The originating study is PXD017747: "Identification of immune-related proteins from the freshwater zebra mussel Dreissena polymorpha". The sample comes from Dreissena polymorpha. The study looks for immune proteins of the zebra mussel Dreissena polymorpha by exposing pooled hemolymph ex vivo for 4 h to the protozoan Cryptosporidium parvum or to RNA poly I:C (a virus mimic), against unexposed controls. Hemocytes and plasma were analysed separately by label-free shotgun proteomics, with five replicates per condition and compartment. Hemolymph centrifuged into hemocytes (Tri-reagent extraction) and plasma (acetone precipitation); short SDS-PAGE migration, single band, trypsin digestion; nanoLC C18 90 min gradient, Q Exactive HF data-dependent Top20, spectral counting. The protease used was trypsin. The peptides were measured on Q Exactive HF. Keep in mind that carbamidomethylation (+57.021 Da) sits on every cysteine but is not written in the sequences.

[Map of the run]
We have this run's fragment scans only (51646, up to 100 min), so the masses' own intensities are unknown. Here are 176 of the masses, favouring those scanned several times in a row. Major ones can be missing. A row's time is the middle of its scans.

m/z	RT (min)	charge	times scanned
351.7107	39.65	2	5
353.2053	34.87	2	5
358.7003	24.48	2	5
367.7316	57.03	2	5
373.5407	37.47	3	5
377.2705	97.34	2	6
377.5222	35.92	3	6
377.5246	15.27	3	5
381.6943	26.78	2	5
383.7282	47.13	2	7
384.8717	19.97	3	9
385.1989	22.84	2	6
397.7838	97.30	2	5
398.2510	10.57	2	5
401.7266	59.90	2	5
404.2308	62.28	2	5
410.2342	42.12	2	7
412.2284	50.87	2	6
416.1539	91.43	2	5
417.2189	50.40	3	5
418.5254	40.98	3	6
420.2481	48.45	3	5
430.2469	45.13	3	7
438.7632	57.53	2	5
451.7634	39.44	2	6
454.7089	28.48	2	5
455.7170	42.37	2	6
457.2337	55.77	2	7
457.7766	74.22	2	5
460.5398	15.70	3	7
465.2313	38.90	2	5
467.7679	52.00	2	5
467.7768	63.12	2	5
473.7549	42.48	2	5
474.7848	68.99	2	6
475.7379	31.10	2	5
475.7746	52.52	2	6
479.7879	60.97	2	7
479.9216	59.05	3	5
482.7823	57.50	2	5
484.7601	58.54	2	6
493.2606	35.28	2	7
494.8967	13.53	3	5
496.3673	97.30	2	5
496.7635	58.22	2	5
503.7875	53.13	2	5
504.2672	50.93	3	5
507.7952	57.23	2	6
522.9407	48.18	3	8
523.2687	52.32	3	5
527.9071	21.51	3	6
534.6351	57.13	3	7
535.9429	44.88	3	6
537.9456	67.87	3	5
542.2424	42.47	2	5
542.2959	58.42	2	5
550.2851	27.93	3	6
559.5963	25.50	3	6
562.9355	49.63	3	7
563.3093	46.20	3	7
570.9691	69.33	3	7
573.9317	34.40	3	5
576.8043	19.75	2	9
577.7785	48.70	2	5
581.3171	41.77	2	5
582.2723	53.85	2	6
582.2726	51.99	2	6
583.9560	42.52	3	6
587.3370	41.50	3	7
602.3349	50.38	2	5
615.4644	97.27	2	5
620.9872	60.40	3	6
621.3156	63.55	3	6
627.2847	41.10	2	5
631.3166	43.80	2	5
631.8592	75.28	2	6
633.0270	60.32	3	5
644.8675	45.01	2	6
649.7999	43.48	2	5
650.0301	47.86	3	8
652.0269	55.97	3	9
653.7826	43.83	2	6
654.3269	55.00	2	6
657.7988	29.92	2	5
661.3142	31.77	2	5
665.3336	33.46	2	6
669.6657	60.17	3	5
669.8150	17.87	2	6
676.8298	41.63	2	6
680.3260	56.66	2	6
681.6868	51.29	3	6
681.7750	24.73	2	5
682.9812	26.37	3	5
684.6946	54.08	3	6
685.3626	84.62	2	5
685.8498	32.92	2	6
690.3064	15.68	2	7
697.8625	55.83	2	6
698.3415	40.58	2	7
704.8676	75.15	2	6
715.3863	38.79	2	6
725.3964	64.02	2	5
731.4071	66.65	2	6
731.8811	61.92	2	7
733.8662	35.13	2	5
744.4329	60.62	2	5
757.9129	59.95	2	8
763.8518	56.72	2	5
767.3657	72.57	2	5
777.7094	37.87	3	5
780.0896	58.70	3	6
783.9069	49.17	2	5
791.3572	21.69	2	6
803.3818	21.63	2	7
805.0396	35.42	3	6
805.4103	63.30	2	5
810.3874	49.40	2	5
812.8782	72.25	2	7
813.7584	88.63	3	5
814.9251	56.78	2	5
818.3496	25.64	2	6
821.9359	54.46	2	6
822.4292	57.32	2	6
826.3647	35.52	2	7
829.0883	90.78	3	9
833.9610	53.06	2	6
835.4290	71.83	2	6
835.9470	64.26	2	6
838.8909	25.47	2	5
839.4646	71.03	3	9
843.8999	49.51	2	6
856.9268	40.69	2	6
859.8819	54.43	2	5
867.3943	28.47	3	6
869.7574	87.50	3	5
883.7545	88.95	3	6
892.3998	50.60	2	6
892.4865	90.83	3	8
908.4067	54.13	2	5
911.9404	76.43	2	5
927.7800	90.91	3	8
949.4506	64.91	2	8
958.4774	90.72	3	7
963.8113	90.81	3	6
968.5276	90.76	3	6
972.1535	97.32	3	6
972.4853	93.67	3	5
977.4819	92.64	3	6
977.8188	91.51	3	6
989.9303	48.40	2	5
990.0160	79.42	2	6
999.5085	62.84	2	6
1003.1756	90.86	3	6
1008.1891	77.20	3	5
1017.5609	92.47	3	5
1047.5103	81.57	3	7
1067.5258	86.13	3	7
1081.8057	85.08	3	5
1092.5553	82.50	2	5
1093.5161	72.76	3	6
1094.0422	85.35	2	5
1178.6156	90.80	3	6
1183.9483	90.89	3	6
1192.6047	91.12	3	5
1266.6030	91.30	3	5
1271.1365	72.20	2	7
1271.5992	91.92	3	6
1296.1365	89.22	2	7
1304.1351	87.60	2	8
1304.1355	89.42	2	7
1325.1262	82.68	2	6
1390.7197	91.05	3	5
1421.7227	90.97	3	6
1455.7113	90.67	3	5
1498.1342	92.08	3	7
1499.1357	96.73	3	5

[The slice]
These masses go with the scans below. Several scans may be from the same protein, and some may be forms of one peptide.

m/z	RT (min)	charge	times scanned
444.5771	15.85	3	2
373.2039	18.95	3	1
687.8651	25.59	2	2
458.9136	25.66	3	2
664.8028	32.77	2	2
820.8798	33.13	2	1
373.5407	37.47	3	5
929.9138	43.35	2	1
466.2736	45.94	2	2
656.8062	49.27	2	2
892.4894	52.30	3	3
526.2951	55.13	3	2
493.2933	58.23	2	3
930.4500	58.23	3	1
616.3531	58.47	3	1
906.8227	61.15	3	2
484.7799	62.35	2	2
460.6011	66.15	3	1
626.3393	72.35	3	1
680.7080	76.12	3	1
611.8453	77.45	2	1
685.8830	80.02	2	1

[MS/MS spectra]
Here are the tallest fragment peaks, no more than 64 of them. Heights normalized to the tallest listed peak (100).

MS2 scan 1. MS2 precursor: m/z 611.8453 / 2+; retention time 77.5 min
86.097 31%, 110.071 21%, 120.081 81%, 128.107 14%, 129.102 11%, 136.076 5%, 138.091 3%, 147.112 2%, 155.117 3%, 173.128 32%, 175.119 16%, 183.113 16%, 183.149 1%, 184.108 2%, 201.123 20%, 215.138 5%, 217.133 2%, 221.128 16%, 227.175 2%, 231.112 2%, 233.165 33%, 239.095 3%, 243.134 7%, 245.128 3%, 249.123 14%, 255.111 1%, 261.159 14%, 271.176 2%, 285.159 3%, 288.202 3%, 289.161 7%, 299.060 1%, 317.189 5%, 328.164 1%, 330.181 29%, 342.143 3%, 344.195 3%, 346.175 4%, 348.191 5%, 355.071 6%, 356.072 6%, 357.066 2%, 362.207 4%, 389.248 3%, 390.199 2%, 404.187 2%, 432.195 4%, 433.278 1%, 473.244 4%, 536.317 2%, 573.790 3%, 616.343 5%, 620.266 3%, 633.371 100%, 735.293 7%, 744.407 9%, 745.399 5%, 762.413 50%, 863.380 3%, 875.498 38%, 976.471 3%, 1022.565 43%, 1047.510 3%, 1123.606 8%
Interpreted peaks:
ion	m/z
y1	175.119
y2	288.202
y3	389.248
y4	536.317
y5	633.371
y5++	317.189
y6	762.413
y7	875.498
y8	1022.565
y9	1123.606
b2	201.123
b3	348.191
y2-NH3	271.176
y5-NH3	616.343
y6-H2O	744.407
b2-H2O	183.113
b3-H2O	330.181
a2	173.128
internal TL	215.138
internal PF-CO	217.133
internal TF-CO	221.128
internal TF-H2O	231.112
internal FI-CO	233.165
internal IE	243.134
internal PF	245.128
internal TF	249.123
internal FI	261.159
internal PFT-H2O	328.164
internal TFI-H2O	344.195
internal PFT	346.175
internal TFI	362.207
internal FIE	390.199
immonium L/I	86.097
immonium F	120.081
Best candidate: VTFIEPFTLR
Est. probability: 0.99
Also possible: none found

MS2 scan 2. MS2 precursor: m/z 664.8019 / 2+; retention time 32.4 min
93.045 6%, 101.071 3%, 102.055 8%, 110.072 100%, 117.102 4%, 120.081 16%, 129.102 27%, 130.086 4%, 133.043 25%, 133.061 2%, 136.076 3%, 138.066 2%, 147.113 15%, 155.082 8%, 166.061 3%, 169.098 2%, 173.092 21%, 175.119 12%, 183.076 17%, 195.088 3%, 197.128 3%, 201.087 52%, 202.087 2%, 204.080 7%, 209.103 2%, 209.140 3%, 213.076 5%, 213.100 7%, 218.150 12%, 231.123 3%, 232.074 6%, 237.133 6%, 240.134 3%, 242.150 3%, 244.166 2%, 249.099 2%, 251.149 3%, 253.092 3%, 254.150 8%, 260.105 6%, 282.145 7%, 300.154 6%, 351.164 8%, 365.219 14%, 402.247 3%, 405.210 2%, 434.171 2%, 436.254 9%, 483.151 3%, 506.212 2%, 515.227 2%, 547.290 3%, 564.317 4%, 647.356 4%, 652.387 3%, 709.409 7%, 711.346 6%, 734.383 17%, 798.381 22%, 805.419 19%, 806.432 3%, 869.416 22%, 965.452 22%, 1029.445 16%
Interpreted peaks:
ion	m/z
y1	147.113
y2	218.150
y3	365.219
y4	436.254
y5	564.317
y6	711.346
y7	798.381
y8	869.416
y9	1029.445
y9++	515.227
b2	201.087
b3	300.154
y1-H2O	129.102
y1-NH3	130.086
y5-NH3	547.290
y7-CH4SO	734.383
y8-CH4SO	805.419
y9-CH4SO	965.452
b2-H2O	183.076
b3-H2O	282.145
a1	102.055
a2	173.092
internal CA-CO	204.080
internal CA	232.074
internal VC	260.105
internal ASM[Oxidation]Q	434.171
immonium Q	101.071
immonium F	120.081
immonium C(cam)	133.043
Best candidate: EAVCASM[Oxidation]QAFAK
Est. probability: 0.99
Also possible: none found

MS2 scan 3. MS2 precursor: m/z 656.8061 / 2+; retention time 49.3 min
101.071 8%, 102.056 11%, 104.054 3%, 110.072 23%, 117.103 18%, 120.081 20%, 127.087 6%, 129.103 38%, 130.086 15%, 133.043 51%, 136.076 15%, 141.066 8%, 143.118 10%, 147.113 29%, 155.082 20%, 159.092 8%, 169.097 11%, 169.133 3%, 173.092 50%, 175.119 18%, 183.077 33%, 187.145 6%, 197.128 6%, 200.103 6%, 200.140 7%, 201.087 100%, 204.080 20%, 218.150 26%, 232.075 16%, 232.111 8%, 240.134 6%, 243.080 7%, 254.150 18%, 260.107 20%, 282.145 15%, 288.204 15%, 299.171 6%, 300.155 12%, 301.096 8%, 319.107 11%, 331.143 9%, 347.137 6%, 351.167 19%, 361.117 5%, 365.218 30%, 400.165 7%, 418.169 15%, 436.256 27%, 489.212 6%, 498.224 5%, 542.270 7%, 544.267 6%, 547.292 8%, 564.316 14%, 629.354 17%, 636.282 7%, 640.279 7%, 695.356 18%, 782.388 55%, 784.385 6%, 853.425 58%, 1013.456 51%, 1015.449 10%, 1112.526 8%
Against scan 2, this peptide measures about 15.99 Da lighter. Shared peaks include that scan's b2, b3, y1, y2, y3, y4 and y5. Moved by the same mass: that scan's y6 to 695.356, y7 to 782.388, y8 to 853.425, y9 to 1013.456.
Interpreted peaks:
ion	m/z
y1	147.113
y2	218.150
y3	365.218
y4	436.256
y5	564.316
y6	695.356
y7	782.388
y8	853.425
y9	1013.456
y10	1112.526
b2	201.087
b3	300.155
y1-H2O	129.103
y1-NH3	130.086
y2-H2O	200.140
y5-NH3	547.292
y9-H2O++	498.224
b2-H2O	183.077
b3-H2O	282.145
a1	102.056
a2	173.092
internal QA	200.103
internal CA-CO	204.080
internal CA	232.075
internal VC-CO	232.111
internal VC	260.107
internal CAS-H2O	301.096
internal CAS	319.107
internal AVC	331.143
internal SMQ	347.137
immonium Q	101.071
immonium M	104.054
immonium F	120.081
immonium C(cam)	133.043
Best candidate: EAVCASMQAFAK
Est. probability: 0.99
Also possible: none found

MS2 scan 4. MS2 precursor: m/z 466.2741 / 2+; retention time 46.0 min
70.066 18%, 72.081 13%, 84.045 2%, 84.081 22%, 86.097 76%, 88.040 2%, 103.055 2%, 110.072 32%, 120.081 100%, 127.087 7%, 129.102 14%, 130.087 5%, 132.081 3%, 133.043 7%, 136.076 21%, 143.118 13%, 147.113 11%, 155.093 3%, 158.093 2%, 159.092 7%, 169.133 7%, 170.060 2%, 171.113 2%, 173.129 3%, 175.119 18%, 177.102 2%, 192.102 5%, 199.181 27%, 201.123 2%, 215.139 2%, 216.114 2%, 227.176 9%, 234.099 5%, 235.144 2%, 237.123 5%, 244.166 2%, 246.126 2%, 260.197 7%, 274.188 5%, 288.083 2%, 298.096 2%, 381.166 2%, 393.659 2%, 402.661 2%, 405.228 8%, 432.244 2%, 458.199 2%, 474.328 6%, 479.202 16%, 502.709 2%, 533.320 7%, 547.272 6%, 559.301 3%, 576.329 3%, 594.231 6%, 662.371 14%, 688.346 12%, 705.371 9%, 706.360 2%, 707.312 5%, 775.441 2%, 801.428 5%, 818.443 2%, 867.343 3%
Interpreted peaks:
ion	m/z
y1	147.113
y2	260.197
y4	576.329
y5	705.371
b2	227.176
y1-H2O	129.102
y1-NH3	130.087
y4-NH3	559.301
y5-NH3	688.346
y6-NH3	801.428
a2	199.181
immonium E-H2O	84.045
immonium K-NH3	84.081
immonium L/I	86.097
immonium C(cam)	133.043
Best candidate: LLERCLK
Est. probability: 0.85
Also possible: none found

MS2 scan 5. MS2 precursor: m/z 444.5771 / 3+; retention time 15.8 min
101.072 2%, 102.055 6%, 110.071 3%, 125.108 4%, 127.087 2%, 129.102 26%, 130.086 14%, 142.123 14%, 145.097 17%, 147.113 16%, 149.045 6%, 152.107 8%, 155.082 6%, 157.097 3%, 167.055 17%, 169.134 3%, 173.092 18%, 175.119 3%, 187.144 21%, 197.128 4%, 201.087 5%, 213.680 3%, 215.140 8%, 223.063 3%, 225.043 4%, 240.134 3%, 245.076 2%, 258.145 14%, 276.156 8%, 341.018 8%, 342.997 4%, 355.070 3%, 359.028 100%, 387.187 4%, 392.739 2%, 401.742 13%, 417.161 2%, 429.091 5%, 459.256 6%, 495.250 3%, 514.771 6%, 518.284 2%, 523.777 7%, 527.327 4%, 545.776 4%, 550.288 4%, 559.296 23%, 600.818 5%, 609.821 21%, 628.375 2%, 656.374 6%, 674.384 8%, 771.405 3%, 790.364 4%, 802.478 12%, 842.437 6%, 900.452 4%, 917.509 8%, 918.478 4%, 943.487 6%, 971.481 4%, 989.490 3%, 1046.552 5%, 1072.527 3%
Interpreted peaks:
ion	m/z
y1	147.113
y2	276.156
y4	518.284
y5	674.384
y6	802.478
y6++	401.742
y7	917.509
y7++	459.256
y8	1046.552
y8++	523.777
y9++	559.296
y10++	609.821
b2	215.140
y1-H2O	129.102
y1-NH3	130.086
y2-H2O	258.145
y3-H2O	387.187
y5-H2O	656.374
y6-H2O++	392.739
y8-H2O++	514.771
y9-H2O++	550.288
y10-H2O++	600.818
b2-H2O	197.128
a2	187.144
internal TAED	417.161
internal KRIE	527.327
immonium E	102.055
Best candidate: LTAEDKRIEEK
Est. probability: 0.99
Also possible: none found

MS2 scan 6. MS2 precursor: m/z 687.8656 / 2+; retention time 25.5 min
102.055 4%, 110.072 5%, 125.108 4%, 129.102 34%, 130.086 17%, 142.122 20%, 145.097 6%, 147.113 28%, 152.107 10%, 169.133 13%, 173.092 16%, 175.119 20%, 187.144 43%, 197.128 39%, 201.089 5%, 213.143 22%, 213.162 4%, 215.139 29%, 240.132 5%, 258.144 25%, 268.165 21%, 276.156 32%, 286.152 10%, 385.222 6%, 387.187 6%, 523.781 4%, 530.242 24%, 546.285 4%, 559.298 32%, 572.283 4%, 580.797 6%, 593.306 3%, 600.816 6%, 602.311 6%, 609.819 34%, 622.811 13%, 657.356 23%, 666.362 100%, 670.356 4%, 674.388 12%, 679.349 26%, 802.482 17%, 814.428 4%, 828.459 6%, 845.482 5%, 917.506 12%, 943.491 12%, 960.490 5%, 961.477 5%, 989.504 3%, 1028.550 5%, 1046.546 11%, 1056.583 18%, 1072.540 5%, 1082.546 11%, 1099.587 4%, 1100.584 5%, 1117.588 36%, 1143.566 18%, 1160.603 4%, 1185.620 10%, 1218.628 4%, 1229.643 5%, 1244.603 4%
Interpreted peaks: nothing assigned
Best candidate: no peptide assigned

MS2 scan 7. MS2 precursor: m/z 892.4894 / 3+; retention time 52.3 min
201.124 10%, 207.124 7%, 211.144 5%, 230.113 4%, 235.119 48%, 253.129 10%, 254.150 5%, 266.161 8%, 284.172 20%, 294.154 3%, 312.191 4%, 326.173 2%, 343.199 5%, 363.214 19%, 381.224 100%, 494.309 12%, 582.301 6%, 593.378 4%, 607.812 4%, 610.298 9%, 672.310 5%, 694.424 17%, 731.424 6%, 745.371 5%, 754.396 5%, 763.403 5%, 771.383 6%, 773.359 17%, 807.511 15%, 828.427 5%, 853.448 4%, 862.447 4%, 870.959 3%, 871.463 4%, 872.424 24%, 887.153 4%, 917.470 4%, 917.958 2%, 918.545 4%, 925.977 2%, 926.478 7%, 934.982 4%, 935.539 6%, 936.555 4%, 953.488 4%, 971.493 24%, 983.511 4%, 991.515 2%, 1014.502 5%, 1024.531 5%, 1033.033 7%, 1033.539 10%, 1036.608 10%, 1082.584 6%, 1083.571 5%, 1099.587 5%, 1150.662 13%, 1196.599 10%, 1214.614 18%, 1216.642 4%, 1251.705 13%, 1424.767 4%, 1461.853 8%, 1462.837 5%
Interpreted peaks:
ion	m/z
y2	284.172
y3	381.224
y4	494.309
y5	593.378
y6	694.424
y7	807.511
y9	1036.608
y10	1150.662
y11	1251.705
y13	1461.853
y13++	731.424
b2	201.124
b7	610.298
b8	773.359
b9	872.424
b10	971.493
b11	1099.587
b12	1214.614
b12++	607.812
b14	1424.767
b15++	763.403
b17++	870.959
b18++	934.982
b19++	991.515
y2-H2O	266.161
y3-H2O	363.214
y8-NH3	918.545
b3-H2O	254.150
b10-H2O	953.488
b12-H2O	1196.599
b15-H2O++	754.396
b17-NH3++	862.447
b18-H2O++	925.977
b18-NH3++	926.478
b20-H2O++	1033.033
b20-NH3++	1033.539
a7	582.301
internal PH-CO	207.124
internal PL	211.144
internal TQ	230.113
internal PH	235.119
internal PLT	312.191
internal DPL	326.173
internal VKD	343.199
b17++ iso1	871.463
Best candidate: VTAGGSHYVVKDPLTNTQITVIPHK
Est. probability: 0.99
Also possible: none found

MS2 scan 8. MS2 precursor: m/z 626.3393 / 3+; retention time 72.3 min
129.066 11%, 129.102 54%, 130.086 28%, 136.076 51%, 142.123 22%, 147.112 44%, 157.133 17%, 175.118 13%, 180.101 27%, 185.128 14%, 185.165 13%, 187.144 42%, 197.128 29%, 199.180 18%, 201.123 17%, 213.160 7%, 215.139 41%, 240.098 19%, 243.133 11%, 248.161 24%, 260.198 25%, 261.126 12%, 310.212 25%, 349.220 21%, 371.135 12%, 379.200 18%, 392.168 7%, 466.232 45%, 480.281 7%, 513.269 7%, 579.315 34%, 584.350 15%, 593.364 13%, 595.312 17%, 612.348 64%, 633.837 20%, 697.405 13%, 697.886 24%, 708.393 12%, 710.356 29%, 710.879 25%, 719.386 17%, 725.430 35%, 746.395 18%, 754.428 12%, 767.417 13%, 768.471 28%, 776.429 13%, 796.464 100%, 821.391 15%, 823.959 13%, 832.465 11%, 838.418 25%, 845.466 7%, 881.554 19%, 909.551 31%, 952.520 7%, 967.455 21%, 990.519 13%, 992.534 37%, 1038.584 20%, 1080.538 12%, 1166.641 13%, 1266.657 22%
Interpreted peaks:
ion	m/z
y1	147.112
y5	710.356
y6	838.418
y7	967.455
b8	909.551
b9	1038.584
b10	1166.641
y1-H2O	129.102
y1-NH3	130.086
y6-NH3	821.391
Best candidate: NLELLNLVEQCFQKK at M+1
Est. probability: 0.35
Also possible: none found

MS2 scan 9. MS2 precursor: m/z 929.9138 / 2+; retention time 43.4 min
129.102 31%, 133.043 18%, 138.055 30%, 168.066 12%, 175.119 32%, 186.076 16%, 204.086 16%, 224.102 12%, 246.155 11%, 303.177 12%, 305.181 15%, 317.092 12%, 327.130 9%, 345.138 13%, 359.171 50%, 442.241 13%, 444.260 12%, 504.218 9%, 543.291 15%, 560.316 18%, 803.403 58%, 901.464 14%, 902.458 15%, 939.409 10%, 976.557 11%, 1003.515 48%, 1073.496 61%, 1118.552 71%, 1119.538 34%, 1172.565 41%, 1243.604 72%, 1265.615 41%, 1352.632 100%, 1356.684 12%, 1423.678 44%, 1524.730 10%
Interpreted peaks:
ion	m/z
y1	175.119
y2	246.155
y5	560.316
y7	803.403
y8	902.458
y9	1003.515
y10	1118.552
y11	1265.615
y12	1352.632
y13	1423.678
y14	1524.730
y5-NH3	543.291
b3-H2O	317.092
internal ESQ-H2O	327.130
internal ESQ	345.138
immonium C(cam)	133.043
Best candidate: SSCTASFDTVNESQVAR
Est. probability: 0.99
Also possible: none found

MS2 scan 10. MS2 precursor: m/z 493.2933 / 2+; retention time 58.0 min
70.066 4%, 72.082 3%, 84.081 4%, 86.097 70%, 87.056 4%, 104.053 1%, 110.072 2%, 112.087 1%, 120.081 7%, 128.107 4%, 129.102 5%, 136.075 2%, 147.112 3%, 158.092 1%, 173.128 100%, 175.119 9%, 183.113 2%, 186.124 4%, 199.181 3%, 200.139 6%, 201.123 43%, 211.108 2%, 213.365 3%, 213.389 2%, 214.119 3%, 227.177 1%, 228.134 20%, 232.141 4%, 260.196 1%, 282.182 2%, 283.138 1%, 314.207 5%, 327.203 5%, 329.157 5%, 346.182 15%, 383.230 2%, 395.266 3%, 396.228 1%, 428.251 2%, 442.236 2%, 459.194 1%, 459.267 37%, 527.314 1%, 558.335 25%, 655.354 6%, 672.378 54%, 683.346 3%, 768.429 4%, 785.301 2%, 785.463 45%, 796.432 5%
Interpreted peaks:
ion	m/z
y1	175.119
y2	232.141
y3	346.182
y4	459.267
y5	558.335
y6	672.378
y7	785.463
b2	201.123
b3	314.207
b4	428.251
b5	527.314
y1-NH3	158.092
y3-NH3	329.157
y4-NH3	442.236
y6-NH3	655.354
y7-NH3	768.429
b2-H2O	183.113
a2	173.128
internal NV-CO	186.124
internal II-CO	199.181
internal IN-CO	200.139
internal NV	214.119
internal II	227.177
internal IN	228.134
internal INV	327.203
immonium V	72.082
immonium L/I	86.097
immonium N	87.056
immonium R-NH3	112.087
Best candidate: SIINVLNGR
Est. probability: 0.99
Also possible: none found

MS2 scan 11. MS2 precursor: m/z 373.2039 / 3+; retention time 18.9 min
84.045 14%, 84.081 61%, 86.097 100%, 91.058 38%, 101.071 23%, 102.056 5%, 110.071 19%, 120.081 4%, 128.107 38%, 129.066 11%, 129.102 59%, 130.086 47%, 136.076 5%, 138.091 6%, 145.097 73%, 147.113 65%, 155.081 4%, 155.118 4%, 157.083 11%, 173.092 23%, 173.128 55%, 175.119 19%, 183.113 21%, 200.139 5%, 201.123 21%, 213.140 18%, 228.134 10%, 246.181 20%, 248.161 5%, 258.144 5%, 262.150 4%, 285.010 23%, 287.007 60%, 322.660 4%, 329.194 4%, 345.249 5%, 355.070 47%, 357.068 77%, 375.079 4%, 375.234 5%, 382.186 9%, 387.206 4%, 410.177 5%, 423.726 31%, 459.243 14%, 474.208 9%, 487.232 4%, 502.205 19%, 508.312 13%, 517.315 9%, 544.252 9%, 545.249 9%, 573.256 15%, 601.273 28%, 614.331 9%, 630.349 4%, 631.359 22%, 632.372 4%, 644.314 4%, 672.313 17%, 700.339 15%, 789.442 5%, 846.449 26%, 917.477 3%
Interpreted peaks:
ion	m/z
y1	147.113
y2	246.181
y3	345.249
y3++	173.128
y4	508.312
y8	846.449
y8++	423.726
y9	917.477
y9++	459.243
b2	201.123
y1-H2O	129.102
y1-NH3	130.086
b2-H2O	183.113
internal SHYV	487.232
immonium K-NH3	84.081
immonium H	110.071
immonium Y	136.076
Best candidate: VTAGGSHYVVK
Est. probability: 0.99
Also possible: none found

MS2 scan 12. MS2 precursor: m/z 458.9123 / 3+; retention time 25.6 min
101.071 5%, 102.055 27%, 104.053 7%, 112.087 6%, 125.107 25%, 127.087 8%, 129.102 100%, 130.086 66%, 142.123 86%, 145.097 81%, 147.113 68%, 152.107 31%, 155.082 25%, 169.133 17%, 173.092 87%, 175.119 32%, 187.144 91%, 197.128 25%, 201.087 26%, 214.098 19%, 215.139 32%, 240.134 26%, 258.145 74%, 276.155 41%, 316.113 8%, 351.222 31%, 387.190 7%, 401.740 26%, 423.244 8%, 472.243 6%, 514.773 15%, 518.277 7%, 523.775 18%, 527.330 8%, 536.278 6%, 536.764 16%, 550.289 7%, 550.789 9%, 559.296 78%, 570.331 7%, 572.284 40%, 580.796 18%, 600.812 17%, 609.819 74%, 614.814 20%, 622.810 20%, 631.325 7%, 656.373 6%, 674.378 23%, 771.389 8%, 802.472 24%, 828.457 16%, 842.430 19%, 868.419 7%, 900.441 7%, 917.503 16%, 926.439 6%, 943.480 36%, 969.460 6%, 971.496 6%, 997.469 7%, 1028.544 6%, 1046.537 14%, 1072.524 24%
Relative to scan 5, this peptide measures about 43.01 Da heavier. Recurring here: scan 5's y5, y6, y6++, y7, y8, y8++, y9++ and y10++. Shifted by that mass: that scan's b2 to 258.145.
Interpreted peaks:
ion	m/z
y1	147.113
y2	276.155
y4	518.277
y5	674.378
y6	802.472
y6++	401.740
y7	917.503
y8	1046.537
y8++	523.775
y9++	559.296
y10++	609.819
b2	258.145
b9++	550.289
b10++	614.814
y1-NH3	130.086
y3-H2O	387.190
y5-H2O	656.373
y8-H2O	1028.544
y8-H2O++	514.773
y9-NH3++	550.789
y10-H2O++	600.812
b2-H2O	240.134
a1	129.102
internal TA-CO	145.097
internal TA-H2O	155.082
internal TA	173.092
internal AE	201.087
internal AED	316.113
internal KRIE	527.330
immonium E	102.055
immonium R-NH3	112.087
Best candidate: [Carbamyl]-LTAEDKRIEEK
Est. probability: 0.85
Also possible: none found

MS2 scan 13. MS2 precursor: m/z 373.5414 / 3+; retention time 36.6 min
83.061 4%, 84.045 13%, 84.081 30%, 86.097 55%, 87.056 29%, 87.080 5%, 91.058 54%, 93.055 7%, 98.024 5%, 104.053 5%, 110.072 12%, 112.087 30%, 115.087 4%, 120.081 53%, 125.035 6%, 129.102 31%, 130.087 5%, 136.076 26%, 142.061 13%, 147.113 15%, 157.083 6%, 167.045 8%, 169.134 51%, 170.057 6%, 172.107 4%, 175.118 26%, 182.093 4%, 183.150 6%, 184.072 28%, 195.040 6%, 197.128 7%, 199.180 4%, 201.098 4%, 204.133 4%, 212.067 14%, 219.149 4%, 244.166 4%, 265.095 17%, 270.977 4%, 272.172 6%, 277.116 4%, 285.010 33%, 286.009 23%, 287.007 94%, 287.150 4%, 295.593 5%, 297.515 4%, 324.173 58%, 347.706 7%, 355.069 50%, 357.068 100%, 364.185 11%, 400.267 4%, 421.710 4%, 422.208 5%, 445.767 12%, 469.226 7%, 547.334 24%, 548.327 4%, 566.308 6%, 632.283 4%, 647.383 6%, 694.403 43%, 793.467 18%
Interpreted peaks:
ion	m/z
y1	147.113
y2	244.166
y3	400.267
y4	547.334
y5	694.403
y5++	347.706
y6	793.467
y7++	445.767
y7+++	297.515
y1-H2O	129.102
y1-NH3	130.087
b2-NH3	212.067
a1	87.056
a2	201.098
immonium K-NH3	84.081
immonium R-NH3	112.087
immonium F	120.081
Best candidate: NNPVFFRPK
Est. probability: 0.99
Also possible: none found

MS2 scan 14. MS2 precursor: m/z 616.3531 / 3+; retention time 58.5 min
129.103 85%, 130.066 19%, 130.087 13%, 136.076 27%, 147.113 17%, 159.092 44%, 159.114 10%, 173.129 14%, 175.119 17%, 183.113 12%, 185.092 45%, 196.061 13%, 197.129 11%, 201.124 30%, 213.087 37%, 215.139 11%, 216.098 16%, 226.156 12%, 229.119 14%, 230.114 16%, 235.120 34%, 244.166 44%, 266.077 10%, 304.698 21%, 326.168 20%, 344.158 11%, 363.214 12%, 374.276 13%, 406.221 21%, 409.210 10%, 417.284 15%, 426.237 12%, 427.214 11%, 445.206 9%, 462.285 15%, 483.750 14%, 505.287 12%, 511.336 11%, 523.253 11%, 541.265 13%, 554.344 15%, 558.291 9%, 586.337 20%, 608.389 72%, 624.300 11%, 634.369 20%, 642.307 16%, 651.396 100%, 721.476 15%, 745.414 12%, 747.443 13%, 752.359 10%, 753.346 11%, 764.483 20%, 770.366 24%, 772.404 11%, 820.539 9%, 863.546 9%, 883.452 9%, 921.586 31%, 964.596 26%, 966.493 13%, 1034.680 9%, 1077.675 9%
Interpreted peaks:
ion	m/z
y1	147.113
y3	417.284
y4	554.344
y5	651.396
y6	764.483
y7	863.546
y8	964.596
y9	1077.675
b2	213.087
b3	326.168
b4	427.214
b5	541.265
b6	642.307
b7	770.366
b8	883.452
y1-H2O	129.103
y1-NH3	130.087
y5-NH3	634.369
y6-NH3	747.443
b4-H2O	409.210
b5-H2O	523.253
b6-H2O	624.300
b7-H2O	752.359
b7-NH3	753.346
b9-H2O	966.493
a2	185.092
internal NTQ	344.158
internal PHK[Carbamyl]	406.221
internal PLTN	426.237
internal TNTQ	445.206
internal PHK[Carbamyl]V	505.287
Best candidate: DPLTNTQITVIPHK[Carbamyl]VK
Est. probability: 0.25
Also possible: none found

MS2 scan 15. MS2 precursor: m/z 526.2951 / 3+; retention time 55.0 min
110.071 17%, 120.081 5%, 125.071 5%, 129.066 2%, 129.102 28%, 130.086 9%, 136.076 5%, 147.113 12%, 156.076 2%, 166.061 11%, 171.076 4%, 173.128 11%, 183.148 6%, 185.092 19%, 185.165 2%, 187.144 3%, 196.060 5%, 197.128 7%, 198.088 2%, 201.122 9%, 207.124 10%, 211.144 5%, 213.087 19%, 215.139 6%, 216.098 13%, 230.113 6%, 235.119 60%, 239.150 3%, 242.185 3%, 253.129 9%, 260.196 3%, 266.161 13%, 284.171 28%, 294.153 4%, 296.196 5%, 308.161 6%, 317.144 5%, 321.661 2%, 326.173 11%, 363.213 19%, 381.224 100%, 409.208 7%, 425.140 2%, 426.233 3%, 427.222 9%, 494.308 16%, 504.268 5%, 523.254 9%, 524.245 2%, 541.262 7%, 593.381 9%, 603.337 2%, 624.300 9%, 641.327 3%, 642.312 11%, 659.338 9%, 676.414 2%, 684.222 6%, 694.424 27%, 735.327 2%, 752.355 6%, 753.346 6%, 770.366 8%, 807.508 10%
Compared with scan 7, the neutral mass is about 1098.58 Da lighter. Shared peaks include scan 7's y2, y3, y4, y5, y6 and y7.
Interpreted peaks:
ion	m/z
y1	147.113
y2	284.171
y3	381.224
y4	494.308
y5	593.381
y6	694.424
y7	807.508
b2	213.087
b3	326.173
b4	427.222
b5	541.262
b6	642.312
b7	770.366
y1-H2O	129.102
y1-NH3	130.086
y2-H2O	266.161
y3-H2O	363.213
y6-H2O	676.414
b3-H2O	308.161
b4-H2O	409.208
b5-H2O	523.254
b6-H2O	624.300
b7-H2O	752.355
b7-NH3	753.346
a2	185.092
internal TV-CO	173.128
internal PL-CO	183.148
internal LT-CO	187.144
internal LT-H2O	197.128
internal TN-H2O	198.088
internal TV	201.122
internal PH-CO	207.124
internal PL	211.144
internal LT	215.139
internal TN	216.098
internal TQ	230.113
internal PH	235.119
internal TNT	317.144
internal PLTN	426.233
immonium H	110.071
Best candidate: DPLTNTQITVIPHK
Est. probability: 0.98
Also possible: none found

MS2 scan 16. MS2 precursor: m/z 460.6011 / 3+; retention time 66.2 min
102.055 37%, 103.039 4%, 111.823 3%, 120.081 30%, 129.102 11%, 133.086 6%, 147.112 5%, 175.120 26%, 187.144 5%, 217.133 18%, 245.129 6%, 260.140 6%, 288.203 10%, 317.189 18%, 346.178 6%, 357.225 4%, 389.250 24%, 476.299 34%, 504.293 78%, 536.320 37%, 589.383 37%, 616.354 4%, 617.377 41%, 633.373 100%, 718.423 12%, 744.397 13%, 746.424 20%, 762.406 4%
Interpreted peaks:
ion	m/z
y1	175.120
y2	288.203
y3	389.250
y4	536.320
y5	633.373
y5++	317.189
b3	357.225
b4	504.293
b5	617.377
b6	746.424
y6-H2O	744.397
b2-NH3++	120.081
a4	476.299
a5	589.383
a6	718.423
internal PF-CO	217.133
internal PF	245.129
internal PFT	346.178
immonium E	102.055
Best candidate: RVTFIEPFTLR at M+1
Est. probability: 0.99
Also possible: none found

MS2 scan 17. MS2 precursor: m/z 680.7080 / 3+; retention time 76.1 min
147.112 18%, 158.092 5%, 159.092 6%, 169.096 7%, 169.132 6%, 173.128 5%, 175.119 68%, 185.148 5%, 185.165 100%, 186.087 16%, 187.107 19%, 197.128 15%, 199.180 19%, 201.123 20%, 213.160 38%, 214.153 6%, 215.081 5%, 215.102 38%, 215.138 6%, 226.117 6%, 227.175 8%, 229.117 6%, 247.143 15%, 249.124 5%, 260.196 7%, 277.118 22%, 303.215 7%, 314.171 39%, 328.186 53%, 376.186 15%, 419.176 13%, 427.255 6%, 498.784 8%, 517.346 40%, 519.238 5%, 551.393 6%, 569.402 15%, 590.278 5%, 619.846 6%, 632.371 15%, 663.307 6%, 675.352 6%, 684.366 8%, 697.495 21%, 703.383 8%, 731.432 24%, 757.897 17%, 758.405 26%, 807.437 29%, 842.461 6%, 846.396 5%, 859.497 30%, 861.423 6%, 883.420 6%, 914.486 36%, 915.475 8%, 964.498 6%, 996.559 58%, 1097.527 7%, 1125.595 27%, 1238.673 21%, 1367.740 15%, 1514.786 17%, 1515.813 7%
Interpreted peaks:
ion	m/z
y1	175.119
y2	303.215
y4	517.346
y5	632.371
y6	731.432
y7	859.497
y8	996.559
y8++	498.784
y9	1125.595
y10	1238.673
y10++	619.846
y11	1367.740
y11++	684.366
y12	1514.786
y12++	757.897
y13++	807.437
y15++	914.486
b2	213.160
b3	328.186
b4	427.255
y1-NH3	158.092
y7-NH3	842.461
y11-H2O++	675.352
a2	185.165
internal VD-CO	187.107
internal TL-H2O	197.128
internal VD	215.102
internal TL	215.138
internal VF	247.143
internal FE-CO	249.124
internal FE	277.118
internal VDV	314.171
internal VFE	376.186
y12++ iso1	758.405
Best candidate: LVDVVFELEHQVDTLKR
Est. probability: 0.99
Also possible: none found

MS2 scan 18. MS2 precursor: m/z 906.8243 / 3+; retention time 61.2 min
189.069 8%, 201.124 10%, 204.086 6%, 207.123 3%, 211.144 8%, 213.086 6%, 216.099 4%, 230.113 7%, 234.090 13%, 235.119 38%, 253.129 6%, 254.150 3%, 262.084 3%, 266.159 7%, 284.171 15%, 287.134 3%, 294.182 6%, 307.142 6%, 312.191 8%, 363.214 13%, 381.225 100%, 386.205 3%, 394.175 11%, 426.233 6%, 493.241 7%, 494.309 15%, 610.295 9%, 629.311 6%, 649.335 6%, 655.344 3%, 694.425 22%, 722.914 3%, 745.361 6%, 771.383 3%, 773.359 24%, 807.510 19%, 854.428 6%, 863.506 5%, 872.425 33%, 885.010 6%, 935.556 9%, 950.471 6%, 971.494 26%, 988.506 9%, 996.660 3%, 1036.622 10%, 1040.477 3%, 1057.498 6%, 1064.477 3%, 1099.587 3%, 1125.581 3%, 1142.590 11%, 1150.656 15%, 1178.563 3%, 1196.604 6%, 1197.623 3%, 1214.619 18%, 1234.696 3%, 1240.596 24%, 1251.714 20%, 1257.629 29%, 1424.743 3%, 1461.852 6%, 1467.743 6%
Compared with scan 7, this peptide measures about 43.00 Da heavier. Recurring here: that scan's y3, y4, y6, y7, y9, y10, y11 and y13. Moved by the same mass, divided by the ion's charge: that scan's b11 to 1142.590, b12 to 1257.629, b12++ to 629.311, b14 to 1467.743.
Interpreted peaks:
ion	m/z
y2	284.171
y3	381.225
y4	494.309
y6	694.425
y7	807.510
y8	935.556
y9	1036.622
y10	1150.656
y11	1251.714
y13	1461.852
b2	201.124
b5	386.205
b7	610.295
b8	773.359
b9	872.425
b10	971.494
b11	1142.590
b12	1257.629
b12++	629.311
b14	1467.743
y2-H2O	266.159
y3-H2O	363.214
y11-NH3	1234.696
y13-NH3++	722.914
b3-H2O	254.150
b9-H2O	854.428
b11-NH3	1125.581
b12-NH3	1240.596
a8	745.361
internal PH-CO	207.123
internal PL	211.144
internal DP	213.086
internal TN	216.099
internal TQ	230.113
internal PH	235.119
internal K[Carbamyl]D	287.134
internal PLT-H2O	294.182
internal PLT	312.191
internal PLTN	426.233
internal PLTNTQ	655.344
Best candidate: VTAGGSHYVVK[Carbamyl]DPLTNTQITVIPHK
Est. probability: 0.90
Also possible: none found

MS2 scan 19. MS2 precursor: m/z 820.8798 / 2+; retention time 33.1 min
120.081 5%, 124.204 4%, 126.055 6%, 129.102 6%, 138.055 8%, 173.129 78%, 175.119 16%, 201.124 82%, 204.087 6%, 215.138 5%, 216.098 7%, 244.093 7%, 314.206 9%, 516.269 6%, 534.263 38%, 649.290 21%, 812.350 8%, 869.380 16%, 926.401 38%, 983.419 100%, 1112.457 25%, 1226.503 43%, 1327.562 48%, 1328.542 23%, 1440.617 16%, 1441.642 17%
Interpreted peaks:
ion	m/z
y1	175.119
y5	534.263
y6	649.290
y7	812.350
y8	869.380
y9	926.401
y10	983.419
y11	1112.457
y12	1226.503
y13	1327.562
y14	1440.617
b2	201.124
b3	314.206
a2	173.129
internal LT	215.138
internal TN	216.098
internal NE	244.093
Best candidate: TVLTNEGGGYDSNTGR
Est. probability: 0.99
Also possible: none found

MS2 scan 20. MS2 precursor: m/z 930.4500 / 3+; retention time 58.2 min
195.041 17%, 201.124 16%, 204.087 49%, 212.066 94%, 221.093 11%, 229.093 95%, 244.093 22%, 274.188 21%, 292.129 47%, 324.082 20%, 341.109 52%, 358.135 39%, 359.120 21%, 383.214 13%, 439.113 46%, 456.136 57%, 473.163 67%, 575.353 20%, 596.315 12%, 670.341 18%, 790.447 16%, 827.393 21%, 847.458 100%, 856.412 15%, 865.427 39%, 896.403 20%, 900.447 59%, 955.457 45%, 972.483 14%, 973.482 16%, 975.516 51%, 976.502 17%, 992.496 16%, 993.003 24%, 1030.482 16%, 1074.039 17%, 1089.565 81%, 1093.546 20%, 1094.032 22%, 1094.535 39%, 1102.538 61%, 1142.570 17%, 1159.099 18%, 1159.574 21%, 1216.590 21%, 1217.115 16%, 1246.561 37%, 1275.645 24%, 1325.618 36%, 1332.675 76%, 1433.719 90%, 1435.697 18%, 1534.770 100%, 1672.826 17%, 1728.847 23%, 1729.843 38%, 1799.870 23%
Interpreted peaks:
ion	m/z
y2	274.188
y5	575.353
y7	790.447
y8	847.458
y9	975.516
y10	1089.565
y11	1275.645
y12	1332.675
y13	1433.719
y14	1534.770
y16	1728.847
y17	1799.870
y17++	900.447
y19++	992.496
y20++	1074.039
y21++	1102.538
y22++	1159.099
y23++	1216.590
b2	229.093
b3	358.135
b4	473.163
y15-H2O++	827.393
y16-NH3++	856.412
y21-H2O++	1093.546
y21-NH3++	1094.032
b2-NH3	212.066
b3-NH3	341.109
b4-NH3	456.136
internal TV	201.124
internal GY	221.093
internal NE	244.093
internal GYA	292.129
internal NED	359.120
y19++ iso1	993.003
y21-NH3++ iso1	1094.535
y16 iso1	1729.843
Best candidate: NNEDIGYAIAGHTTGWNQGSQTTVVR
Est. probability: 0.99
Also possible: none found

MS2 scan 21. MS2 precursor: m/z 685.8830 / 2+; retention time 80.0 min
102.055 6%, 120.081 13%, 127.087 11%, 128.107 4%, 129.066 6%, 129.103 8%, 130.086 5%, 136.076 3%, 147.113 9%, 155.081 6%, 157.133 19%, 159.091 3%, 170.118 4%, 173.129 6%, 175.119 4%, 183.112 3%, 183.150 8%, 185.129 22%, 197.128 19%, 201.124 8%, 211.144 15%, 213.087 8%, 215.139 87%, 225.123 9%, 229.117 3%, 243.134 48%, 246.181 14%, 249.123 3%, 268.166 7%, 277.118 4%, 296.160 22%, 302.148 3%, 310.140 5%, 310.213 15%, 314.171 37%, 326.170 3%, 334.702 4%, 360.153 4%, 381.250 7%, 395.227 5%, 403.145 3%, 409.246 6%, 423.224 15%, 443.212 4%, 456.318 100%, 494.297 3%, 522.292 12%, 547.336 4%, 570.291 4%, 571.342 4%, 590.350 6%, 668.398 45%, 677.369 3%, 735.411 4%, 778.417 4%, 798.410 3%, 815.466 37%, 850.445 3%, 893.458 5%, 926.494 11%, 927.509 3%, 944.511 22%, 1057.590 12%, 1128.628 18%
Interpreted peaks:
ion	m/z
y1	147.113
y2	246.181
y4	456.318
y5	571.342
y6	668.398
y6++	334.702
y7	815.466
y8	944.511
y9	1057.590
y10	1128.628
b2	243.134
b3	314.171
y1-H2O	129.103
y1-NH3	130.086
y8-H2O	926.494
b2-H2O	225.123
b3-H2O	296.160
b4-H2O	409.246
a1	102.055
a2	215.139
precursor-NH3++	677.369
internal IA-CO	157.133
internal PL-CO	183.150
internal IA	185.129
internal PL	211.144
internal PD	213.087
internal EF-CO	249.123
internal EF	277.118
internal PDP	310.140
internal PLV	310.213
internal DPL	326.170
internal FPD	360.153
internal PDPL	423.224
internal PDPLV	522.292
immonium F	120.081
Best candidate: EIALEFPDPLVK
Est. probability: 0.99
Also possible: none found

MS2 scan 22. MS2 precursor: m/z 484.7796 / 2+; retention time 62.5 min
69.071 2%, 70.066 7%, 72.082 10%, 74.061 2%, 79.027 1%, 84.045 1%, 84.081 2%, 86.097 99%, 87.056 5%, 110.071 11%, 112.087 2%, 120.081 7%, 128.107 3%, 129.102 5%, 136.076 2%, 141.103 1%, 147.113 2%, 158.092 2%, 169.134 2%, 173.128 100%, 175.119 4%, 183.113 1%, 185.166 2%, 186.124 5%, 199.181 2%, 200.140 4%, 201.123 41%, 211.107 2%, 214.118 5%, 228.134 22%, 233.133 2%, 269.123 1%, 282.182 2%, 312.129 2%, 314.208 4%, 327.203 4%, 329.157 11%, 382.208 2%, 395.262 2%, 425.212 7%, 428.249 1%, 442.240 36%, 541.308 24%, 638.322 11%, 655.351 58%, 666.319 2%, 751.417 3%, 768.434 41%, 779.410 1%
Against scan 10, this peptide measures about 17.03 Da lighter. The peaks in common include that scan's b2, b3, b4 and y1. Shifted by that mass: that scan's y3 to 329.157, y4 to 442.240, y5 to 541.308, y6 to 655.351, y7 to 768.434.
Interpreted peaks:
ion	m/z
y1	175.119
y3	329.157
y4	442.240
y5	541.308
y6	655.351
y7	768.434
b2	201.123
b3	314.208
b4	428.249
y1-NH3	158.092
y3-NH3	312.129
y4-NH3	425.212
y6-NH3	638.322
b2-H2O	183.113
a2	173.128
internal NV-CO	186.124
internal IN-CO	200.140
internal LN[Ammonia-loss]	211.107
internal NV	214.118
internal IN	228.134
internal INV	327.203
immonium V	72.082
immonium L/I	86.097
immonium N	87.056
immonium R-NH3	112.087
Best candidate: SIINVLN[Ammonia-loss]GR
Est. probability: 0.75
Also possible: none found

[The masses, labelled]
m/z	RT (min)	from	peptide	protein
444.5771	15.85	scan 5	LTAEDKRIEEK	C1q domain-containing protein (A0A9D4LEB7)
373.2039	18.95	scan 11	VTAGGSHYVVK	Uncharacterized protein (A0A9D4RML7)
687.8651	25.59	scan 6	unassigned	-
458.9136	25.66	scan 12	[Carbamyl]-LTAEDKRIEEK	C1q domain-containing protein (A0A9D4LEB7)
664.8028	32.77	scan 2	EAVCASM[Oxidation]QAFAK	C1q domain-containing protein (A0A9D4GEL6)
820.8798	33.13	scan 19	TVLTNEGGGYDSNTGR	C1q domain-containing protein (A0A9D4GEL6)
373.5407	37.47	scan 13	NNPVFFRPK	Sema domain-containing protein (A0A9D4K3P0)
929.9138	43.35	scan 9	SSCTASFDTVNESQVAR	Uncharacterized protein (A0A9D4CN70)
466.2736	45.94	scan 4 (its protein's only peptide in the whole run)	LLERCLK	Early endosome antigen 1 (A0A9D4GF92) (rests on one peptide)
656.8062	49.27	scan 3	EAVCASMQAFAK	C1q domain-containing protein (A0A9D4GEL6)
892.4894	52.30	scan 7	VTAGGSHYVVKDPLTNTQITVIPHK	Uncharacterized protein (A0A9D4RML7)
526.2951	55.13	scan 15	DPLTNTQITVIPHK	Uncharacterized protein (A0A9D4RML7)
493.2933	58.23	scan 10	SIINVLNGR	Uncharacterized protein (A0A9D4RML7)
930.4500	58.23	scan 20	NNEDIGYAIAGHTTGWNQGSQTTVVR	C1q domain-containing protein (A0A9D4LEB7)
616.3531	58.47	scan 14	DPLTNTQITVIPHK[Carbamyl]VK (only a guess)	Uncharacterized protein (A0A9D4RML7), if the peptide is right
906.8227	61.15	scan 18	VTAGGSHYVVK[Carbamyl]DPLTNTQITVIPHK	Uncharacterized protein (A0A9D4RML7)
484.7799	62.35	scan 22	SIINVLN[Ammonia-loss]GR (uncertain)	Uncharacterized protein (A0A9D4RML7), if the peptide is right
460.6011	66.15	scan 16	RVTFIEPFTLR at M+1	Sema domain-containing protein (A0A9D4S779)
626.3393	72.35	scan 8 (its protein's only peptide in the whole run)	NLELLNLVEQCFQKK at M+1 (only a guess)	MHD2 domain-containing protein (A0A9D4C4Q6), if the peptide is right (rests on one peptide)
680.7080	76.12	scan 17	LVDVVFELEHQVDTLKR	C1q domain-containing protein (A0A9D4LEB7)
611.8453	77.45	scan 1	VTFIEPFTLR	Sema domain-containing protein (A0A9D4S779)
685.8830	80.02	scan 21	EIALEFPDPLVK	Sema domain-containing protein (A0A9D4K3P0)

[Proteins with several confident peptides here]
- Scans 1 and 16: 2 peptides of Sema domain-containing protein (DPMN_017319, A0A9D4S779). These scans cover residues 521-531 of its 1489 residues.
- Scans 2, 3 and 19: 2 peptides of C1q domain-containing protein (DPMN_144285, A0A9D4GEL6). These scans cover residues 23-38 and 82-93 of its 131 residues.
- Scans 5, 12, 17 and 20: 3 peptides of C1q domain-containing protein (DPMN_099130, A0A9D4LEB7). These scans cover residues 22-38, 72-82 and 174-199 of its 235 residues.
- Scans 7, 10, 11, 15 and 18: 4 peptides of Uncharacterized protein (DPMN_037776, A0A9D4RML7). These scans cover residues 72-96 and 105-113 of its 163 residues. Scans 14 and 22 may belong here too.
- Scans 13 and 21: 2 peptides of Sema domain-containing protein (DPMN_105722, A0A9D4K3P0). These scans cover residues 58-66 and 113-124 of its 236 residues.